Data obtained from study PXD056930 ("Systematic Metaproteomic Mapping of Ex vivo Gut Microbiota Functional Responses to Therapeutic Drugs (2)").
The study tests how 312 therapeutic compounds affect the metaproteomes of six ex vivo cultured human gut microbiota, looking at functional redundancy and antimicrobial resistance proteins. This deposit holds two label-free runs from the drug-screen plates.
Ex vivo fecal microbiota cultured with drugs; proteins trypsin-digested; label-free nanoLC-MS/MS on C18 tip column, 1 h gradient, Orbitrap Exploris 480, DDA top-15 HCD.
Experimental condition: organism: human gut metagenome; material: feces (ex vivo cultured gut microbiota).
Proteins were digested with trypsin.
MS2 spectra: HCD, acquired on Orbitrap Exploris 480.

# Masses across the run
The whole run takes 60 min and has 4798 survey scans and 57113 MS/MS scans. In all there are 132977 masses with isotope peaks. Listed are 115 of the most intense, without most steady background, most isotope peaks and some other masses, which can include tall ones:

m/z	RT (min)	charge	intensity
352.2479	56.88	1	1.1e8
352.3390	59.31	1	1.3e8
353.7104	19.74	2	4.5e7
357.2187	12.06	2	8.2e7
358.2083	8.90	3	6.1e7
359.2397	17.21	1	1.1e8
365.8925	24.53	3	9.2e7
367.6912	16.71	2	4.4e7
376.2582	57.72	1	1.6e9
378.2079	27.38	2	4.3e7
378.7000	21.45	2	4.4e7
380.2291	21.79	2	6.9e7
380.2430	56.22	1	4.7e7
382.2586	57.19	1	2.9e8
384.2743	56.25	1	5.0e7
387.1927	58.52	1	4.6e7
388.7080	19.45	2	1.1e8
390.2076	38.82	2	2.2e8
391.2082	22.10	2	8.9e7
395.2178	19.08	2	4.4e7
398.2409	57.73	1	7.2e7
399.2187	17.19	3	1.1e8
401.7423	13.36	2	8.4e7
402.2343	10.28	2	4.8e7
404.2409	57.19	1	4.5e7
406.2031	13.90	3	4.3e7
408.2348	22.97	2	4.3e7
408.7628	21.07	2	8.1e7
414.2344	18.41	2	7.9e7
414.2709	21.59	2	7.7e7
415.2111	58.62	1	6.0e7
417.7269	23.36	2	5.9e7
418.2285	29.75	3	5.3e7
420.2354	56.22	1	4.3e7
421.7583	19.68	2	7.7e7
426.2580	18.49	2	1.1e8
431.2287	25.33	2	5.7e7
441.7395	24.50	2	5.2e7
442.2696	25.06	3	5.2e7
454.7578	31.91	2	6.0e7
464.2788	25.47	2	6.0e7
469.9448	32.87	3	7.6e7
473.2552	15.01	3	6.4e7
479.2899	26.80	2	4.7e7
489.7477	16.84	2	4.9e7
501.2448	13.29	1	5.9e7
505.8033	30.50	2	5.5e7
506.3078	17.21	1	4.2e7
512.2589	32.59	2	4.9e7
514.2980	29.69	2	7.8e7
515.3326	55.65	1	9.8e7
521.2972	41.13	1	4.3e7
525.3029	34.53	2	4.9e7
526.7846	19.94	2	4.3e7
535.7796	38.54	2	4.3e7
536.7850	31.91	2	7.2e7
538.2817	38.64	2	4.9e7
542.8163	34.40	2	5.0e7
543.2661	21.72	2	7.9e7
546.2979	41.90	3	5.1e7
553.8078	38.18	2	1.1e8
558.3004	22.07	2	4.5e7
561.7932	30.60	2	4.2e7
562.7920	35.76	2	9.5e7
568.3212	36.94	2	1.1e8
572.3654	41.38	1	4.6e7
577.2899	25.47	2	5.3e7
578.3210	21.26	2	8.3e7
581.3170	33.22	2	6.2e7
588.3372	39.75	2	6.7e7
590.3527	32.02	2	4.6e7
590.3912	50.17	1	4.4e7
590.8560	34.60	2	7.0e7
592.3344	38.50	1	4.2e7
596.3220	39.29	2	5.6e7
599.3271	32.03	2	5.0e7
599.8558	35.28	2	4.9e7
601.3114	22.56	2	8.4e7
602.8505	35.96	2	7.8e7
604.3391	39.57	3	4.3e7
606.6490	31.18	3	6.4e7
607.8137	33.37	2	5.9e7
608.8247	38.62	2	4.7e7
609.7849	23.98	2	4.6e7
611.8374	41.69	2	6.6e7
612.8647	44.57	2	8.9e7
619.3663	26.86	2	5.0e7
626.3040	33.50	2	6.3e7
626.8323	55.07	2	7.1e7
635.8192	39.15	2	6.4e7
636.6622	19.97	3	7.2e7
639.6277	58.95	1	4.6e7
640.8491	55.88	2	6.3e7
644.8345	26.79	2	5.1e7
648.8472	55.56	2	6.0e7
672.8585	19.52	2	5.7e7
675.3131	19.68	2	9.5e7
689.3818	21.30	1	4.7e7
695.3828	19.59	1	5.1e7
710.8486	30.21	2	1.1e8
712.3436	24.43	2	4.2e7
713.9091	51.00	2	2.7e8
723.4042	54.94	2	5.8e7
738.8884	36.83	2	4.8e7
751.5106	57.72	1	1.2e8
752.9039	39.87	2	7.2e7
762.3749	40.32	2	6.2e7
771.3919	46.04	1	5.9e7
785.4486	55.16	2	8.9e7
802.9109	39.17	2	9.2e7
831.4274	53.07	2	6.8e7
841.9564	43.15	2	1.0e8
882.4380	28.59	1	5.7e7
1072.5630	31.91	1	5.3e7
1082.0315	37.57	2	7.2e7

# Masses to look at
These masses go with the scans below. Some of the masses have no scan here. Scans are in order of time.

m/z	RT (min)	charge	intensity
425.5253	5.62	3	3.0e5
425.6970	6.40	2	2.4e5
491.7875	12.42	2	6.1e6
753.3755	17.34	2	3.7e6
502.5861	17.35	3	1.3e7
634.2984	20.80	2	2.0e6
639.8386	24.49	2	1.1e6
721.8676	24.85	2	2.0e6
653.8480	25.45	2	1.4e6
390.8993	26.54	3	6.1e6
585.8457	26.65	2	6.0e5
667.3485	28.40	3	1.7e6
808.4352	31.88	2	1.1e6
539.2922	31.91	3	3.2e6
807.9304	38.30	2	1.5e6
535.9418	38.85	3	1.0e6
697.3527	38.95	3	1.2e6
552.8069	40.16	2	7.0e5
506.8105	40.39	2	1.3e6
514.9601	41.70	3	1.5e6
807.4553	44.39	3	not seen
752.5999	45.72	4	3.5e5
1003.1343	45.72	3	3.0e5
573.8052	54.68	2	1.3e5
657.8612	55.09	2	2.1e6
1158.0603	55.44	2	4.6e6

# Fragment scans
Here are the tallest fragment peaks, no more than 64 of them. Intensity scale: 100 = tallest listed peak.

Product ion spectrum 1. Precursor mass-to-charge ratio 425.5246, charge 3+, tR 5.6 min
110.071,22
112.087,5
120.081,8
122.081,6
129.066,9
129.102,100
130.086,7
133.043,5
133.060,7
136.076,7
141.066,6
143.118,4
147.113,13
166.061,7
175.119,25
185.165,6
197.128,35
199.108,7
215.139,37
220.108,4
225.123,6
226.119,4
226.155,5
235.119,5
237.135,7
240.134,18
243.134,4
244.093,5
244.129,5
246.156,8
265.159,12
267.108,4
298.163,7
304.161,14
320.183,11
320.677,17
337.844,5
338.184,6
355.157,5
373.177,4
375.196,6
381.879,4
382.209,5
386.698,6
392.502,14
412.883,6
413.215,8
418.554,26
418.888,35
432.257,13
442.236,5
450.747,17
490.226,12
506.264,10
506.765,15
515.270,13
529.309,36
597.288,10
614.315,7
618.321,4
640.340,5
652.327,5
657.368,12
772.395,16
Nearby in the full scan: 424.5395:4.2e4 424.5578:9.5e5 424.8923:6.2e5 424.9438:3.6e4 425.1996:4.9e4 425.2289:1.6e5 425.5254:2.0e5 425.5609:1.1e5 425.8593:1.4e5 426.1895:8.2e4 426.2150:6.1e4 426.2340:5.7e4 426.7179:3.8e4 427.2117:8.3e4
Shortlist:
1. VHEMC[Carbamidomethyl]KDEAR | probable, 90%
Assigned peaks:
y1: 175.119
y2: 246.156
y3: 375.196
y4: 490.226
y5: 618.321
y9 3+: 392.502
b2: 237.135
a3: 338.184
imm H: 110.071
imm R-NH3: 112.087
imm C(cam): 133.043

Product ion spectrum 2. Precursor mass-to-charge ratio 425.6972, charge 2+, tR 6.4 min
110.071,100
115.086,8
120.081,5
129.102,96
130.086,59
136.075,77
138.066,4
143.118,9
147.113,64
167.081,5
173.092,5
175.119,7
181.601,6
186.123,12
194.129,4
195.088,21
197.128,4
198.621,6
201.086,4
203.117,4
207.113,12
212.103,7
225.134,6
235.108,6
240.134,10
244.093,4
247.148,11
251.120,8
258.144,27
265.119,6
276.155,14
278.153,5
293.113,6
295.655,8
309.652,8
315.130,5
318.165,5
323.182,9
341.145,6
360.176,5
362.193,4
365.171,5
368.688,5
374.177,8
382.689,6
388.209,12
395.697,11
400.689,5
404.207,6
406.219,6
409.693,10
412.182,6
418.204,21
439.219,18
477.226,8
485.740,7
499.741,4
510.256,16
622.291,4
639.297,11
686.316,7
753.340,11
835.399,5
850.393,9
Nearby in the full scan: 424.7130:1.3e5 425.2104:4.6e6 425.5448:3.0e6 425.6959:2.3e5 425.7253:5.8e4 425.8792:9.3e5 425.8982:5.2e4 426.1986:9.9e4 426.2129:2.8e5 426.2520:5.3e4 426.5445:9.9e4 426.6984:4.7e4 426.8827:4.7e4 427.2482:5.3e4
Shortlist:
1. PNEAYEK | probable, 90%
Assigned peaks:
y1: 147.113
y2: 276.155
y3: 439.219
y4: 510.256
y5: 639.297
y6: 753.340
b2: 212.103
b3: 341.145
b4: 412.182
y1-H2O: 129.102
y1-NH3: 130.086
y2-H2O: 258.144
precursor: 850.393
int. NEA: 315.130
imm Y: 136.075

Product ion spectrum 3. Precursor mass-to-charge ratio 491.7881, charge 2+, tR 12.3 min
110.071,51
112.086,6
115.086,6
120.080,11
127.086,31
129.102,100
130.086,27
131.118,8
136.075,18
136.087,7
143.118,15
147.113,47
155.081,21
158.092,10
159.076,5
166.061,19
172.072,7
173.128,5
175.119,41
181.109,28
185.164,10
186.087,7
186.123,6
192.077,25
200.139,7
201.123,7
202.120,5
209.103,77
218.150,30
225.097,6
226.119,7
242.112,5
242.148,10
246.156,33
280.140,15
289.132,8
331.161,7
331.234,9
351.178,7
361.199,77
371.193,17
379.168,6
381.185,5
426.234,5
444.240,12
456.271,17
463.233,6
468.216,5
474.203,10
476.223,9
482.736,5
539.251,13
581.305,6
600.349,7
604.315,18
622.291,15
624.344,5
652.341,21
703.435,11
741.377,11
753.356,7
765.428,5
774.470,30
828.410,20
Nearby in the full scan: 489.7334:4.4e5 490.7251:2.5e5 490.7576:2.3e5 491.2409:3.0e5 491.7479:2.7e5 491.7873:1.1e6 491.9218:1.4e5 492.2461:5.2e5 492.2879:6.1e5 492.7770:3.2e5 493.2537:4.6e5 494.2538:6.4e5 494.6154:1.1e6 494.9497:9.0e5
Shortlist:
1. AHASTALIAK | secure, 99%
Assigned peaks:
y1: 147.113
y2: 218.150
y3: 331.234
y7: 703.435
y8: 774.470
y9 2+: 456.271
b2: 209.103
b3: 280.140
b5: 468.216
b7: 652.341
b8: 765.428
y1-H2O: 129.102
y1-NH3: 130.086
y2-H2O: 200.139
y2-NH3: 201.123
a2: 181.109
a7: 624.344
int. ASTA: 331.161
imm H: 110.071

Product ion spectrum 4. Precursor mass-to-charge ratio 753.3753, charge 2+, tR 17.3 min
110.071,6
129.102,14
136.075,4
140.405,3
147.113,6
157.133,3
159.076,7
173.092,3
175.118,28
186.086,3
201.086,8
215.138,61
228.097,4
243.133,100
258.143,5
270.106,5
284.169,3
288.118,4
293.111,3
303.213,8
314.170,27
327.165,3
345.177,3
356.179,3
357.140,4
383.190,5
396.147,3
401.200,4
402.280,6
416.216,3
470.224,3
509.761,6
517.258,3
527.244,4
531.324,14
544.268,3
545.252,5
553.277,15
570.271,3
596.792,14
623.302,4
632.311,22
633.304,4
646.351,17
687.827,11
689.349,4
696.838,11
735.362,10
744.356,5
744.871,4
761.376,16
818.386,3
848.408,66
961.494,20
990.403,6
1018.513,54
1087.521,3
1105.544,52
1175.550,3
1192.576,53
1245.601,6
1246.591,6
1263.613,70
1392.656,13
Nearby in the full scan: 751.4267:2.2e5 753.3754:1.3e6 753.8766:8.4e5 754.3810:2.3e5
Shortlist:
1. IEASSGLSDDEVKR | secure, 99%
Assigned peaks:
y1: 175.118
y2: 303.213
y3: 402.280
y4: 531.324
y5: 646.351
y6: 761.376
y7: 848.408
y8: 961.494
y9: 1018.513
y9 2+: 509.761
y10: 1105.544
y10 2+: 553.277
y11: 1192.576
y11 2+: 596.792
y12: 1263.613
y12 2+: 632.311
y13: 1392.656
y13 2+: 696.838
b2: 243.133
b3: 314.170
b4: 401.200
b6: 545.252
y10-H2O 2+: 544.268
y11-NH3: 1175.550
y12-H2O: 1245.601
y12-NH3: 1246.591
y12-H2O 2+: 623.302
y13-H2O 2+: 687.827
b4-H2O: 383.190
b5-H2O: 470.224
b6-H2O: 527.244
a2: 215.138
a6: 517.258
int. AS: 159.076
int. EA-CO: 173.092
int. EA: 201.086
int. SGL: 258.143
int. EAS-H2O: 270.106
int. EAS: 288.118
int. SSGL: 345.177

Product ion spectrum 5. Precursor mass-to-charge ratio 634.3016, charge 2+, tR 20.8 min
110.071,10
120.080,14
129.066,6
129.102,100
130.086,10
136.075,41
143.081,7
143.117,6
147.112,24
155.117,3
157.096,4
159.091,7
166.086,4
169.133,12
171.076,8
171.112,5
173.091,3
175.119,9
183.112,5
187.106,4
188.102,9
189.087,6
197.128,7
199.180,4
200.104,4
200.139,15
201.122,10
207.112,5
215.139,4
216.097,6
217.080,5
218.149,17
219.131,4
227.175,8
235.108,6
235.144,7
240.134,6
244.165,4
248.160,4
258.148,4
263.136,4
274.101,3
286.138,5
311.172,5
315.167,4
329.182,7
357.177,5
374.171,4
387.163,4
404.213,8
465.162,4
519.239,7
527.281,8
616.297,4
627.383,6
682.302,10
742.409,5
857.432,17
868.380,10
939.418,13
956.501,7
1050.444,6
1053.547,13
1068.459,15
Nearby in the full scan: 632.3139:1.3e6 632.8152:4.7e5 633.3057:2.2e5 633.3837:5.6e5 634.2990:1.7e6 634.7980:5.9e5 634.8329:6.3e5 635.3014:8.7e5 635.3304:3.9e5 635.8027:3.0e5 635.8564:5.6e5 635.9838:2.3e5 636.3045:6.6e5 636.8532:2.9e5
Shortlist:
1. AKEAWYDADAK | secure, 99%
Assigned peaks:
y1: 147.112
y2: 218.149
y4: 404.213
y5: 519.239
y6: 682.302
y7: 868.380
y8: 939.418
y9: 1068.459
b2: 200.139
b3: 329.182
b9: 1050.444
y1-H2O: 129.102
y1-NH3: 130.086
y2-NH3: 201.122
y3-H2O: 315.167
b2-NH3: 183.112
b3-H2O: 311.172
int. EAW: 387.163
int. YDAD: 465.162
imm Y: 136.075
imm W: 159.091

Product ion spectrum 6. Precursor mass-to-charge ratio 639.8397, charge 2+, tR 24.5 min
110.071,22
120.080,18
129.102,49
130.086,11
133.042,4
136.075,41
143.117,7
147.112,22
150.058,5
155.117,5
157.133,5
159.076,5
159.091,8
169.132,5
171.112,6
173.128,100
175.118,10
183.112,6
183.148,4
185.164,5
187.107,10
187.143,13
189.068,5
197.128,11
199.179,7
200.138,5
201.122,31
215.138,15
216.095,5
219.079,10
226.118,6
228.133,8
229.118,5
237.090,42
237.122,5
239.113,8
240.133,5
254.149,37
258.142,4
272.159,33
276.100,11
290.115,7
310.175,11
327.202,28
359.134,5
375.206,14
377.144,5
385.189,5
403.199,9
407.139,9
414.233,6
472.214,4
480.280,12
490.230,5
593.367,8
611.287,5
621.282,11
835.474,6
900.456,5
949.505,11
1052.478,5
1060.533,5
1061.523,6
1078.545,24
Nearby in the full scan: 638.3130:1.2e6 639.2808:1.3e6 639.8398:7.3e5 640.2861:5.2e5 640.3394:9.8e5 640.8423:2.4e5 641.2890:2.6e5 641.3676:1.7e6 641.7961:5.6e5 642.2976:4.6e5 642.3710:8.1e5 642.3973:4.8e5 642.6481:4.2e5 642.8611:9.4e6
Shortlist:
1. TVENNQLGLYK | secure, 99%
Assigned peaks:
y1: 147.112
y2: 310.175
y4: 480.280
y5: 593.367
y8: 949.505
y9: 1078.545
b2: 201.122
y1-H2O: 129.102
y1-NH3: 130.086
y9-H2O: 1060.533
y9-NH3: 1061.523
b2-H2O: 183.112
a2: 173.128
imm Y: 136.075

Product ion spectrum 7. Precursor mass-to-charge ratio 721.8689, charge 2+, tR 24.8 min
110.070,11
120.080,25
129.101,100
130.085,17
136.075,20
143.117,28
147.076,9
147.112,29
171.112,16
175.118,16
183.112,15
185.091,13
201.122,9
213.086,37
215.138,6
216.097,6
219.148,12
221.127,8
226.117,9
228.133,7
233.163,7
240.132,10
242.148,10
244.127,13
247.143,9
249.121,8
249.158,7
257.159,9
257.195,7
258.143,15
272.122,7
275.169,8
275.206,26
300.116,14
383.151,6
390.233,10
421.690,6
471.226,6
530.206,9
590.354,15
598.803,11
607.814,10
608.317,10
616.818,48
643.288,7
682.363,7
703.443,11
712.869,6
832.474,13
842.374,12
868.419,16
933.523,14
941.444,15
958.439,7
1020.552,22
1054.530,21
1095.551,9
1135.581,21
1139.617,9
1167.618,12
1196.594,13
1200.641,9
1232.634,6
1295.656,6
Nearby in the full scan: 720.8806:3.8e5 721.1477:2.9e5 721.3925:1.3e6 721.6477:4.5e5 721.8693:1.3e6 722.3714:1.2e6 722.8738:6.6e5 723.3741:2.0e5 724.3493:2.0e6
Shortlist:
1. VFTGGIGEHDAIAR | favoured, 70%
Assigned peaks:
y1: 175.118
y6: 682.363
y8: 868.419
y11: 1095.551
y12: 1196.594
y12 2+: 598.803
b2: 247.143
a2: 219.148
precursor-H2O 2+: 712.869
imm H: 110.070
imm F: 120.080

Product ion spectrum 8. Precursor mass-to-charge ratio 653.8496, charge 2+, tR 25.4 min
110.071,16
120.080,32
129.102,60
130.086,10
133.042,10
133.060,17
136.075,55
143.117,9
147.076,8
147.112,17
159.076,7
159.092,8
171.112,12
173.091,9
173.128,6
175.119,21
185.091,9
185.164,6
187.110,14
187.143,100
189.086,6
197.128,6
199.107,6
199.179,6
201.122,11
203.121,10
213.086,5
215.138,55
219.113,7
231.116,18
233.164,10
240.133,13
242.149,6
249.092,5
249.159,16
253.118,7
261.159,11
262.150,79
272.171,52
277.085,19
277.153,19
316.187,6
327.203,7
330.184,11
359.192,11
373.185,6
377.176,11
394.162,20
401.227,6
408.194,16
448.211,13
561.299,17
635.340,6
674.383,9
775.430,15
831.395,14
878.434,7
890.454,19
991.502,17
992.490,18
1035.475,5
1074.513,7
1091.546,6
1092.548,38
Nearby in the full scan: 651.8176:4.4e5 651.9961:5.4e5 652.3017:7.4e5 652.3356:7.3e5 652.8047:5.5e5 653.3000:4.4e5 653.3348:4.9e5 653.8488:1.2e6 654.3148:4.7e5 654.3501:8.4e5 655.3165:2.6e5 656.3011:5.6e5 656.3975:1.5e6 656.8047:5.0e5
Shortlist:
1. TLTTDTIIAN[Deamidated]SR | secure, 99%
Assigned peaks:
y1: 175.119
y2: 262.150
y3: 377.176
y4: 448.211
y5: 561.299
y6: 674.383
y7: 775.430
y8: 890.454
y9: 991.502
y10: 1092.548
b2: 215.138
b3: 316.187
b2-H2O: 197.128
a2: 187.143

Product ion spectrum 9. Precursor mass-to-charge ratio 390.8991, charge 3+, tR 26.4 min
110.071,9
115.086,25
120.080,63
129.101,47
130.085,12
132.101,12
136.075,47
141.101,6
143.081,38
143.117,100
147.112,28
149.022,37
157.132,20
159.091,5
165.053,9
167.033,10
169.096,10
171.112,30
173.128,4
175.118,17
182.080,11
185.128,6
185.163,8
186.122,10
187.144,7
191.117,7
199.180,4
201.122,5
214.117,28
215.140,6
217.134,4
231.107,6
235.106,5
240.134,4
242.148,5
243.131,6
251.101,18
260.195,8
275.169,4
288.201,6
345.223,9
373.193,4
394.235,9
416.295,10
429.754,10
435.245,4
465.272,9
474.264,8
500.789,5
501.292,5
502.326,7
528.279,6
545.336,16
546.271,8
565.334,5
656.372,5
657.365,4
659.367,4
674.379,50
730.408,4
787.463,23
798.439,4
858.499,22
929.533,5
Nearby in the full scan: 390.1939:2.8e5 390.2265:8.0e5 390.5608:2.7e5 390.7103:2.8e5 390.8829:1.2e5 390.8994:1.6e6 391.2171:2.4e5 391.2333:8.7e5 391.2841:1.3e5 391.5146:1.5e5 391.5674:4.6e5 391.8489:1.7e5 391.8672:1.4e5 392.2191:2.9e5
Shortlist:
1. AVAAAIEELRK | secure, 98%
Assigned peaks:
y1: 147.112
y3: 416.295
y4: 545.336
y5: 674.379
y6: 787.463
y6 2+: 394.235
y7: 858.499
y7 2+: 429.754
y8: 929.533
y8 2+: 465.272
y9 2+: 500.789
b2: 171.112
b3: 242.148
y1-H2O: 129.101
y1-NH3: 130.085
y5-H2O: 656.372
a2: 143.117
int. AAA: 214.117
y9 2+ 13C: 501.292

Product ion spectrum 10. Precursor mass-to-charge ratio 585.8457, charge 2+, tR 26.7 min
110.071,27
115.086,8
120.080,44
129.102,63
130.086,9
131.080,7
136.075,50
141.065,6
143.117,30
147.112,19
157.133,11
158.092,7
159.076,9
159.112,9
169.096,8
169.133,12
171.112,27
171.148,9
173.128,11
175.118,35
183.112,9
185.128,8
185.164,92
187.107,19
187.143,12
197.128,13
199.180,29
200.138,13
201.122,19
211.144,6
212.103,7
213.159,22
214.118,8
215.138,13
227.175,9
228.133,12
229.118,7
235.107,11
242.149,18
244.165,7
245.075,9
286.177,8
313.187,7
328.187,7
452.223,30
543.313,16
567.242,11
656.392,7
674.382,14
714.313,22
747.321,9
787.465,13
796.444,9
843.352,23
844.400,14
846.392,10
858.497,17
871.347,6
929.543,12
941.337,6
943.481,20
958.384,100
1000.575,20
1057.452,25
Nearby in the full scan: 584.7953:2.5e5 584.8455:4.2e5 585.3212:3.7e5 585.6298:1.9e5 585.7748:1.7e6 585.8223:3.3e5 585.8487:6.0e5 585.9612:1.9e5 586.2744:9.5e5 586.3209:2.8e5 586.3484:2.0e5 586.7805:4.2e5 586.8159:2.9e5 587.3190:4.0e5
The same neutral mass as scan 9, at another charge and at about the same time. The peaks in common include that scan's b2, b3, y1, y5, y6, y7 and y8.
Shortlist:
1. AVAAAIEELRK | secure, 99%
Assigned peaks:
y1: 147.112
y5: 674.382
y6: 787.465
y7: 858.497
y8: 929.543
y9: 1000.575
b2: 171.112
b3: 242.149
b4: 313.187
y1-H2O: 129.102
y1-NH3: 130.086
a2: 143.117

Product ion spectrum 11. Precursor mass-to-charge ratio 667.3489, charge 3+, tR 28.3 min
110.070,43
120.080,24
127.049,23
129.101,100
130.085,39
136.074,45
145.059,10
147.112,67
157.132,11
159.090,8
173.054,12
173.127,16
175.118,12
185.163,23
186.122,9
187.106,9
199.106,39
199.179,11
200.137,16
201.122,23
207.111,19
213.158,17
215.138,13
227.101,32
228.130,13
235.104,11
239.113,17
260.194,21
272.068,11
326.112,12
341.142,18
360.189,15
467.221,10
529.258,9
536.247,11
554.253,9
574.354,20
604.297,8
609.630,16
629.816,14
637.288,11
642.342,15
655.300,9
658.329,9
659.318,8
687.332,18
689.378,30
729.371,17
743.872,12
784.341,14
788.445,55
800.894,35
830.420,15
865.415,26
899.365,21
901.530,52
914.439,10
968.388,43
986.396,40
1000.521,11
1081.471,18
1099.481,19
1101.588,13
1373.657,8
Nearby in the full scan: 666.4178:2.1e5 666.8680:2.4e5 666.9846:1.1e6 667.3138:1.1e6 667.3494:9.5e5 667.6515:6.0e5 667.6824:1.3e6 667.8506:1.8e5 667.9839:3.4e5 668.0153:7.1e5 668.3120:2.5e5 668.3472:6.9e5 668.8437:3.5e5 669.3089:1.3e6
Shortlist:
1. HTVESTEDSIIVDGKEIK | probable, 90%
Assigned peaks:
y1: 147.112
y2: 260.194
y5: 574.354
y6: 689.378
y7: 788.445
y8: 901.530
b2: 239.113
b4: 467.221
b5: 554.253
b6: 655.300
b7: 784.341
b8: 899.365
b9: 986.396
b10: 1099.481
y1-H2O: 129.101
y1-NH3: 130.085
b5-H2O: 536.247
b6-H2O: 637.288
b9-H2O: 968.388
b10-H2O: 1081.471
int. DG-CO: 145.059
int. DG: 173.054
int. TV-CO: 173.127
int. IV-CO: 185.163
int. GK: 186.122
int. TV: 201.122
int. IV: 213.158
imm H: 110.070

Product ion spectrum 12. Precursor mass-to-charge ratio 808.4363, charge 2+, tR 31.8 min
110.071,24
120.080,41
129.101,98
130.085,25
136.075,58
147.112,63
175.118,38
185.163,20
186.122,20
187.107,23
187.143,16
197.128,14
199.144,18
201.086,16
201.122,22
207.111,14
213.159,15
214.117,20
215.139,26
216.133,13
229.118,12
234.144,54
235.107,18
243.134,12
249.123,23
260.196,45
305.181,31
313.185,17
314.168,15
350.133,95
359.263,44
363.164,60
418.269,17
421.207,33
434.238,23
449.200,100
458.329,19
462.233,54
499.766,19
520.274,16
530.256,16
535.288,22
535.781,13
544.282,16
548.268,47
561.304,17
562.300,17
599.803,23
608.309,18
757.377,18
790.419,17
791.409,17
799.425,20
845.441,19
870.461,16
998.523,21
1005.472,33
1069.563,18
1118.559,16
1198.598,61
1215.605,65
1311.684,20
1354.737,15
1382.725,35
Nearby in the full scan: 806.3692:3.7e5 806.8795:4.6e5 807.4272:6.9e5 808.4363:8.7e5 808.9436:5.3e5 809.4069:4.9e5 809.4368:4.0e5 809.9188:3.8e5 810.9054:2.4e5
Shortlist:
1. EKSANNLLQAIEASK | probable, 90%
Assigned peaks:
y1: 147.112
y2: 234.144
y3: 305.181
b5: 530.256
b7: 757.377
b8: 870.461
b9: 998.523
b9 2+: 499.766
b10: 1069.563
b10 2+: 535.288
b12: 1311.684
b13: 1382.725
y1-H2O: 129.101
y1-NH3: 130.085
y2-H2O: 216.133
a13: 1354.737
precursor-H2O 2+: 799.425
int. LQA: 313.185
int. AIE: 314.168

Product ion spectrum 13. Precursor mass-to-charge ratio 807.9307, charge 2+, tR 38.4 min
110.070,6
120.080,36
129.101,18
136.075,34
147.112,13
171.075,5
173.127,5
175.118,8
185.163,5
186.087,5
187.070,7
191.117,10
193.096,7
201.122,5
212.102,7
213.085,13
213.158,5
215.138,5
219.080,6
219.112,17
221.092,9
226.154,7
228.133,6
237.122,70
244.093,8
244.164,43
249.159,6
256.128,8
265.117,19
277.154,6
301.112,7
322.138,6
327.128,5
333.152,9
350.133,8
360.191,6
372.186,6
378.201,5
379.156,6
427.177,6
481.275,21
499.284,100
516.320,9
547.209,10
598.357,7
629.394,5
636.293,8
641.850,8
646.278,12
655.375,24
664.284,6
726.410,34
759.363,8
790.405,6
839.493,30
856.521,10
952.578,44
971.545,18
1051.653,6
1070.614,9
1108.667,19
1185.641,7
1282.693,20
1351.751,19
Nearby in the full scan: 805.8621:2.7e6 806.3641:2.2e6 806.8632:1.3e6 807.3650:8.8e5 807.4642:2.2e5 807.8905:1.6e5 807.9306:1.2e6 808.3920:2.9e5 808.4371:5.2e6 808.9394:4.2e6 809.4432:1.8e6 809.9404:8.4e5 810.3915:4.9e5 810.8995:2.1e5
Shortlist:
1. FANPDVDGGLIGGAALK | secure, 99%
Assigned peaks:
y1: 147.112
y7: 629.394
y10: 856.521
y11: 971.545
y12: 1070.614
y13: 1185.641
y14: 1282.693
y14 2+: 641.850
b2: 219.112
b3: 333.152
y1-H2O: 129.101
y6-NH3: 499.284
y10-NH3: 839.493
a2: 191.117
int. GGA: 186.087
int. GGL: 228.133
int. NPD: 327.128
int. PDVD: 427.177
imm F: 120.080

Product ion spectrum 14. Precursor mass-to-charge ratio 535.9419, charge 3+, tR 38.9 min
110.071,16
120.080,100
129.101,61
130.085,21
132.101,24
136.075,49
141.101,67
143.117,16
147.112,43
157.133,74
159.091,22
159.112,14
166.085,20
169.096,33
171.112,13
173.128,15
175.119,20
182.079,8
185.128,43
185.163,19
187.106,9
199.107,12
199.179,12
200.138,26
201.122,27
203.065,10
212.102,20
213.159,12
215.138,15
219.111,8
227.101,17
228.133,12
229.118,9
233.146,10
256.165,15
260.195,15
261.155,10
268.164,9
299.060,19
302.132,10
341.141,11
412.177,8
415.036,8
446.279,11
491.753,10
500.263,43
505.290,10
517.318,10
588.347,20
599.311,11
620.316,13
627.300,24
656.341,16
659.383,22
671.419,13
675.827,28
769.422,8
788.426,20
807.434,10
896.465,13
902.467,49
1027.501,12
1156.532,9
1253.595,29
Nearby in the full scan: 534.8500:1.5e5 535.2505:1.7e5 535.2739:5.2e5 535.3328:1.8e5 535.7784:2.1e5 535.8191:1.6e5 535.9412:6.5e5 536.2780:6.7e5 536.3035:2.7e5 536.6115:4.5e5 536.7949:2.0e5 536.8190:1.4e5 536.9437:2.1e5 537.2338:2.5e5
Shortlist:
1. AIAPPEMYIDMAKR | secure, 99%
Assigned peaks:
y1: 175.119
y4: 505.290
y5: 620.316
y7: 896.465
y8: 1027.501
y9: 1156.532
y10: 1253.595
y10 2+: 627.300
y11 2+: 675.827
b2: 185.128
b3: 256.165
a2: 157.133
imm Y: 136.075

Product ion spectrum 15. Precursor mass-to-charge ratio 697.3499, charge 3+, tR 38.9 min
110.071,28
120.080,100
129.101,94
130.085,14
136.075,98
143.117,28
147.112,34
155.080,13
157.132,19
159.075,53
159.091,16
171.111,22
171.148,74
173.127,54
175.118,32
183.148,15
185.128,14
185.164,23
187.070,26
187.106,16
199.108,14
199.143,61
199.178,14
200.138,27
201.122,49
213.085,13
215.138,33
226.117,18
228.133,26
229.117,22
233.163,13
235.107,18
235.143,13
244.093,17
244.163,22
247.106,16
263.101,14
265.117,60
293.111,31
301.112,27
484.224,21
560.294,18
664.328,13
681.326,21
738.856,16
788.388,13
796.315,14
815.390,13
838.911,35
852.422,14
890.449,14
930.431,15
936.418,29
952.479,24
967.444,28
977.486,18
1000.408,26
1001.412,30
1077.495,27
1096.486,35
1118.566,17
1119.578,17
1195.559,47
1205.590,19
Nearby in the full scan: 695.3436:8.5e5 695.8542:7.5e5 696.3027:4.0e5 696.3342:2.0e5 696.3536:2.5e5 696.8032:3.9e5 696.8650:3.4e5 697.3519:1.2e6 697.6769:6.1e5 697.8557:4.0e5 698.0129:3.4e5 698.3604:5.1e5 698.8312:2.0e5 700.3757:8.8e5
Shortlist:
1. DAGGITVDGVKFDADKYYR | probable, 90%
Assigned peaks:
y1: 175.118
y6: 815.390
y7: 930.431
y8: 1077.495
y9: 1205.590
y12 2+: 738.856
y13 2+: 788.388
y14 2+: 838.911
y17 2+: 952.479
b2: 187.070
b3: 244.093
b4: 301.112
a2: 159.075
int. GGI: 228.133
imm F: 120.080
imm Y: 136.075

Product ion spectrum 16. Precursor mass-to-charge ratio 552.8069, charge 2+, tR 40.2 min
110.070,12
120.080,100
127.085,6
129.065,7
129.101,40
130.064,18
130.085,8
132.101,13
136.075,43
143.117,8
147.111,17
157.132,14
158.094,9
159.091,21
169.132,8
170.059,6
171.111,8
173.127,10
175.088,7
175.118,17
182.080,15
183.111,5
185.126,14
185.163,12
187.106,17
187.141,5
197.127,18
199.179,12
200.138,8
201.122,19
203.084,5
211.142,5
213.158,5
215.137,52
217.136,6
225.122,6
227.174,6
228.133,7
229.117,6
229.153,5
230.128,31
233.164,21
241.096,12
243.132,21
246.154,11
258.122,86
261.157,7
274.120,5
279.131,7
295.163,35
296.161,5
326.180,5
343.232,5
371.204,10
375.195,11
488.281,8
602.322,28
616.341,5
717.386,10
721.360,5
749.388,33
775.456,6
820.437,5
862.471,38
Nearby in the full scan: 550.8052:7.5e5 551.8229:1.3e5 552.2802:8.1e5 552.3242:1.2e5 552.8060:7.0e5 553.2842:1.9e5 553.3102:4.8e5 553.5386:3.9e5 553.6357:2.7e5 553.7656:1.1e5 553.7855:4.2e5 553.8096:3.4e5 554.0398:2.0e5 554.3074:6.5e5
Shortlist: unidentified

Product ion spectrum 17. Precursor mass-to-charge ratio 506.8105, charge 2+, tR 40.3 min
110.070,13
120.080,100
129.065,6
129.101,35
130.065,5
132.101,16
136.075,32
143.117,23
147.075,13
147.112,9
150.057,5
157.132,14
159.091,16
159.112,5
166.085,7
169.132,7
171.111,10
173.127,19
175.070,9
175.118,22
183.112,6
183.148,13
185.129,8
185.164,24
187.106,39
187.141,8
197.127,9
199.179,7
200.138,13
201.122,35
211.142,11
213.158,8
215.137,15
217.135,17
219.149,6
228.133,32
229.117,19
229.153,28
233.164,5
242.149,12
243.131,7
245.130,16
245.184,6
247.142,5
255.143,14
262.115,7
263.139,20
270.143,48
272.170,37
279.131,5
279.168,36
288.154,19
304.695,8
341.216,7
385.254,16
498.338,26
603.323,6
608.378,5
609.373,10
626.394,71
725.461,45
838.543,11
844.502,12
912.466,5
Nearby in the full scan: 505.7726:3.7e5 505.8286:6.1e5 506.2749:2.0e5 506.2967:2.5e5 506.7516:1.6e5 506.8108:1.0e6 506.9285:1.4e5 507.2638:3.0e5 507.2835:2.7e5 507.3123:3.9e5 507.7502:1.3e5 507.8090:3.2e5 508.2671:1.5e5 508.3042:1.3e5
Shortlist:
1. SSLVQLIPR | secure, 98%
Assigned peaks:
y1: 175.118
y2: 272.170
y3: 385.254
y4: 498.338
y5: 626.394
y6: 725.461
y7: 838.543
b2: 175.070
b3: 288.154
y2-NH3: 255.143
y5-NH3: 609.373
b3-H2O: 270.143
a2: 147.075
int. LVQ: 341.216

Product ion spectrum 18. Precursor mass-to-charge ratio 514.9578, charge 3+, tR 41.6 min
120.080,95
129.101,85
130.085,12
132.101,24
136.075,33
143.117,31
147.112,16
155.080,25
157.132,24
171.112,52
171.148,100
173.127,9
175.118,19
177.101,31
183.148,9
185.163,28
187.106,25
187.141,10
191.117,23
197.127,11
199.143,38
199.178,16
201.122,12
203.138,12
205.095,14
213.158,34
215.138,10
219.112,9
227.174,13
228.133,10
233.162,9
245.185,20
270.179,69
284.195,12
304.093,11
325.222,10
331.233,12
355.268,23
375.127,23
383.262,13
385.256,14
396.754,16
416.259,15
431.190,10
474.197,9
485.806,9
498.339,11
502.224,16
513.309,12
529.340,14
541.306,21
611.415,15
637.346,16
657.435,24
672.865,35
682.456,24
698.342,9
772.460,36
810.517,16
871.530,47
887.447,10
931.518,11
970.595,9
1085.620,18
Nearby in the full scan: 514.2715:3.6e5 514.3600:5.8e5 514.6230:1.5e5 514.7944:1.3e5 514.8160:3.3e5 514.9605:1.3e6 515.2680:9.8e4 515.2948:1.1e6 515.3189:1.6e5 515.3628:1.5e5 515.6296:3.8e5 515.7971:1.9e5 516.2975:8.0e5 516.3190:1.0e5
Shortlist:
1. VVAGMDVVDKIAAVR | secure, 99%
Assigned peaks:
y1: 175.118
y4: 416.259
y5: 529.340
y6: 657.435
y7: 772.460
y8: 871.530
y9: 970.595
y9 2+: 485.806
y10: 1085.620
y12 2+: 637.346
y13 2+: 672.865
b2: 199.143
b3: 270.179
a2: 171.148
int. VAG: 228.133
int. GMD: 304.093
int. AGMD: 375.127

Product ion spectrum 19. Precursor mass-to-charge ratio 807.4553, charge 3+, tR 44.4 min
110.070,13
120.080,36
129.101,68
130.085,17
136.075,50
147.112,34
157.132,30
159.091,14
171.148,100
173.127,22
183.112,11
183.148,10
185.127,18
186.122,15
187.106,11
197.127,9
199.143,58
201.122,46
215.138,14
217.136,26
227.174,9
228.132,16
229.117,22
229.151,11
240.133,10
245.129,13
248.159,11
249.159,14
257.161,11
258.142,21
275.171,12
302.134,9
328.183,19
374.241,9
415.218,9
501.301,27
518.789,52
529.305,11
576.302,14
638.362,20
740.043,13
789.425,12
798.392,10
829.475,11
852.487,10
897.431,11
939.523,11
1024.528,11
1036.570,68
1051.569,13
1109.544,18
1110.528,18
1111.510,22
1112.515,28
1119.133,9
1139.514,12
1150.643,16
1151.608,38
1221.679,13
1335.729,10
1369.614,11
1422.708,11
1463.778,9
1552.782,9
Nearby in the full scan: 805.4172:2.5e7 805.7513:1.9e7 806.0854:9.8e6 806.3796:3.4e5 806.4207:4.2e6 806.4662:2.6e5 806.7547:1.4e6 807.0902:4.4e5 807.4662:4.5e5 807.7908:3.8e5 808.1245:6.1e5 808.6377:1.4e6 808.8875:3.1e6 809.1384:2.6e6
Shortlist:
1. AIEEPLREIVANAGKEGAVVVQK | probable, 90%
Assigned peaks:
y1: 147.112
y2: 275.171
y3: 374.241
y8: 829.475
b2: 185.127
b9: 1051.569
b10: 1150.643
b11: 1221.679
b12: 1335.729
b14: 1463.778
y1-H2O: 129.101
y1-NH3: 130.085
y2-H2O: 257.161
y2-NH3: 258.142
a2: 157.132

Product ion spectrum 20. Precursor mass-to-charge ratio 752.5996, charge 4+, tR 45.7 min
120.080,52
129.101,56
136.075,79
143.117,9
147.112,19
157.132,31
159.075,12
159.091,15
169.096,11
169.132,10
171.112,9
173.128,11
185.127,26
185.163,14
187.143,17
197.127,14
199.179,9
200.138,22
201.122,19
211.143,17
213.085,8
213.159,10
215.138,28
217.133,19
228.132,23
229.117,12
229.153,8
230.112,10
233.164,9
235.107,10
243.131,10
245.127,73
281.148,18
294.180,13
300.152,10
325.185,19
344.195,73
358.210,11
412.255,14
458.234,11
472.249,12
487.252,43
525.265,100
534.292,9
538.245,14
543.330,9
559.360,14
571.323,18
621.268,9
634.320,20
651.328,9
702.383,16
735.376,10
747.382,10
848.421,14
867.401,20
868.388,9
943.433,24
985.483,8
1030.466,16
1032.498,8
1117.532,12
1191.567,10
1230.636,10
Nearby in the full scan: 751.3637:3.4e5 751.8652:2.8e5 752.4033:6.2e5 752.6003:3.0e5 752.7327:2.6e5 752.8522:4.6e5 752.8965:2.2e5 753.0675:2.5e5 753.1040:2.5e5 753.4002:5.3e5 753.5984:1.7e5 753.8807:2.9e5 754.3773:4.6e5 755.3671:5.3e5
Shortlist:
1. YKELPALDDELAKDC[Carbamidomethyl]SEYDTLDEFK | probable, 90%
Assigned peaks:
y1: 147.112
y2: 294.180
y4: 538.245
y5: 651.328
y7: 867.401
y8: 1030.466
b4: 534.292
b6: 702.383
y1-H2O: 129.101
b13-NH3 2+: 735.376
int. ALD: 300.152
imm F: 120.080
imm Y: 136.075

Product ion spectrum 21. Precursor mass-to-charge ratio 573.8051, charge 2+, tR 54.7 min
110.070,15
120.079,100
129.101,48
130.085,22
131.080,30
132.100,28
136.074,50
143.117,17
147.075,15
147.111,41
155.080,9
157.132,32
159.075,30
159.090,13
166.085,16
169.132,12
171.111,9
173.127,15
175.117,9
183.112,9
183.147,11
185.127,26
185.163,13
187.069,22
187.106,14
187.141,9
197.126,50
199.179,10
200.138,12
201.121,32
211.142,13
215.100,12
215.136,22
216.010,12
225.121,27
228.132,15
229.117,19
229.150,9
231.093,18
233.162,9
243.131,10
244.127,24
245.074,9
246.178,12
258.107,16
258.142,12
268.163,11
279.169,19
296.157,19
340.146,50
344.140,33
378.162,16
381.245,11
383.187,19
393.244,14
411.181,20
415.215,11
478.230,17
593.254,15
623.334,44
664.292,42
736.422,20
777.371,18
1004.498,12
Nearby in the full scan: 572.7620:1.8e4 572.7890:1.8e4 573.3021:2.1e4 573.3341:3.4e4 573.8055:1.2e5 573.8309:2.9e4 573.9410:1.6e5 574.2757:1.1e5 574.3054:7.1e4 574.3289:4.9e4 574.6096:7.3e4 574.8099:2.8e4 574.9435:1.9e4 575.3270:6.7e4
Shortlist:
1. [Gln->pyro-Glu]-QLDALTEFVK | secure, 99%
Assigned peaks:
y1: 147.111
y2: 246.178
y3: 393.244
y5: 623.334
y6: 736.422
b2: 225.121
b3: 340.146
b4: 411.181
y1-H2O: 129.101
y1-NH3: 130.085
y2-NH3: 229.150
a2: 197.126
a4: 383.187
int. TEF: 378.162
int. ALTE: 415.215
imm F: 120.079

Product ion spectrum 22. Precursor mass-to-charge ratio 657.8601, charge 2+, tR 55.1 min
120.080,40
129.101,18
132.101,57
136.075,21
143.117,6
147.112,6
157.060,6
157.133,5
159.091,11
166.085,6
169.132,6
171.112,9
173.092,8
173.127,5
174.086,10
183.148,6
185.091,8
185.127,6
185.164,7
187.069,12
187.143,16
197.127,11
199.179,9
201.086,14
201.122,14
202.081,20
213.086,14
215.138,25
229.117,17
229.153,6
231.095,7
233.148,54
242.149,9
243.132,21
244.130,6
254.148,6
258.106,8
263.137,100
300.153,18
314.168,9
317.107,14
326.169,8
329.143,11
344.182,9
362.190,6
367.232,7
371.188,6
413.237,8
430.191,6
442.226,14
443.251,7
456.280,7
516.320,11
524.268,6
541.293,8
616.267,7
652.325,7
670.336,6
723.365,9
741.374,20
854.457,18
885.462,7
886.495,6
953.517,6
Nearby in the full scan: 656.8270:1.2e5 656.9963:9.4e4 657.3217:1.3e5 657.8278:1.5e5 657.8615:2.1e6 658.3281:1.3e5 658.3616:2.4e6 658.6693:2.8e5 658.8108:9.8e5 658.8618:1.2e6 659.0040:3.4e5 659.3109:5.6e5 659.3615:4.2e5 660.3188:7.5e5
Shortlist:
1. EGIIQEALVETI | secure, 99%
Assigned peaks:
y1: 132.101
y2: 233.148
y3: 362.190
b2: 187.069
b3: 300.153
b4: 413.237
b5: 541.293
b6: 670.336
b7: 741.374
b8: 854.457
b9: 953.517
y2-H2O: 215.138
y3-H2O: 344.182
y4-H2O: 443.251
b5-NH3: 524.268
b6-H2O: 652.325
b7-H2O: 723.365
int. EAL: 314.168
int. QEA: 329.143
int. IQE: 371.188
int. IQEA: 442.226

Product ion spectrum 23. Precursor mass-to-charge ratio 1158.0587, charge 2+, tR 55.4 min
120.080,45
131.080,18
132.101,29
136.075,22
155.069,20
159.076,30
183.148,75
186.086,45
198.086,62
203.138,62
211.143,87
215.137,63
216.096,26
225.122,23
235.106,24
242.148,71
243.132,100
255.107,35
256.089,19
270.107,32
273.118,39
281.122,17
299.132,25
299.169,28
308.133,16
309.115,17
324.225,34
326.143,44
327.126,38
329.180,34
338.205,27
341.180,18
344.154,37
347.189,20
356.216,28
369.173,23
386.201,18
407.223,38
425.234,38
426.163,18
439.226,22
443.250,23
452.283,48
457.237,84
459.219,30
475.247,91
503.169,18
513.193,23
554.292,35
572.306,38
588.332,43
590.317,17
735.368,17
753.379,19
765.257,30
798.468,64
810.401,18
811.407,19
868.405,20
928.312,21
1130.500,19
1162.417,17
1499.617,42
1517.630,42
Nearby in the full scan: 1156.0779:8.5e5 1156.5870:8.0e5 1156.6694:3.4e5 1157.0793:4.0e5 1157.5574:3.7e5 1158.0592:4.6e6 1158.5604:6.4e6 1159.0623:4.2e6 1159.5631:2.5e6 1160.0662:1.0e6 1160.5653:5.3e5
Shortlist:
1. ELLSFYDFDGDNTPIIQGSAL | secure, 99%
Assigned peaks:
y1: 132.101
y2: 203.138
y4: 347.189
y5: 475.247
y6: 588.332
y8: 798.468
b2: 243.132
b3: 356.216
b4: 443.250
b5: 590.317
b6: 753.379
b7: 868.405
b9: 1130.500
b13: 1517.630
y4-H2O: 329.180
y5-H2O: 457.237
b2-H2O: 225.122
b3-H2O: 338.205
b4-H2O: 425.234
b5-H2O: 572.306
b6-H2O: 735.368
b13-H2O: 1499.617
a2: 215.137
int. SA-CO: 131.080
int. SA: 159.076
int. PI-CO: 183.148
int. QG: 186.086
int. NT-H2O: 198.086
int. PI: 211.143
int. NT: 216.096
int. SF: 235.106
int. IQ: 242.148
int. QGS-H2O: 255.107
int. QGS: 273.118
int. IQG: 299.169
int. PII: 324.225
int. QGSA: 344.154
int. IQGS: 386.201
int. FYD: 426.163
int. PIIQ: 452.283
int. SFYD: 513.193
imm F: 120.080
imm Y: 136.075

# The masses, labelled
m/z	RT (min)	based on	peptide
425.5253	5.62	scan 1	VHEMC[Carbamidomethyl]KDEAR
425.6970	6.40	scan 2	PNEAYEK
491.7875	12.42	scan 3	AHASTALIAK
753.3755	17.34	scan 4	IEASSGLSDDEVKR
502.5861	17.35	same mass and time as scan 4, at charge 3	IEASSGLSDDEVKR
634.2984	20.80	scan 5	AKEAWYDADAK
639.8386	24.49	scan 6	TVENNQLGLYK
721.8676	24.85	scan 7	VFTGGIGEHDAIAR (uncertain)
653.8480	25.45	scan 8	TLTTDTIIAN[Deamidated]SR
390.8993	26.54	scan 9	AVAAAIEELRK
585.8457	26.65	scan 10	AVAAAIEELRK
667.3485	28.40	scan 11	HTVESTEDSIIVDGKEIK
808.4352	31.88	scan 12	EKSANNLLQAIEASK
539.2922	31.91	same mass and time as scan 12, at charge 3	EKSANNLLQAIEASK
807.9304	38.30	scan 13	FANPDVDGGLIGGAALK
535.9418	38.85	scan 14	AIAPPEMYIDMAKR
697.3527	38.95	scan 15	DAGGITVDGVKFDADKYYR
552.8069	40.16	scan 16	unknown
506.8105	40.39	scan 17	SSLVQLIPR
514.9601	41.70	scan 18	VVAGMDVVDKIAAVR
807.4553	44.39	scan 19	AIEEPLREIVANAGKEGAVVVQK
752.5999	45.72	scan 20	YKELPALDDELAKDC[Carbamidomethyl]SEYDTLDEFK
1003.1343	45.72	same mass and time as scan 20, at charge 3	YKELPALDDELAKDC[Carbamidomethyl]SEYDTLDEFK
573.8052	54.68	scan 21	[Gln->pyro-Glu]-QLDALTEFVK
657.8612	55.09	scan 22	EGIIQEALVETI
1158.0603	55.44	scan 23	ELLSFYDFDGDNTPIIQGSAL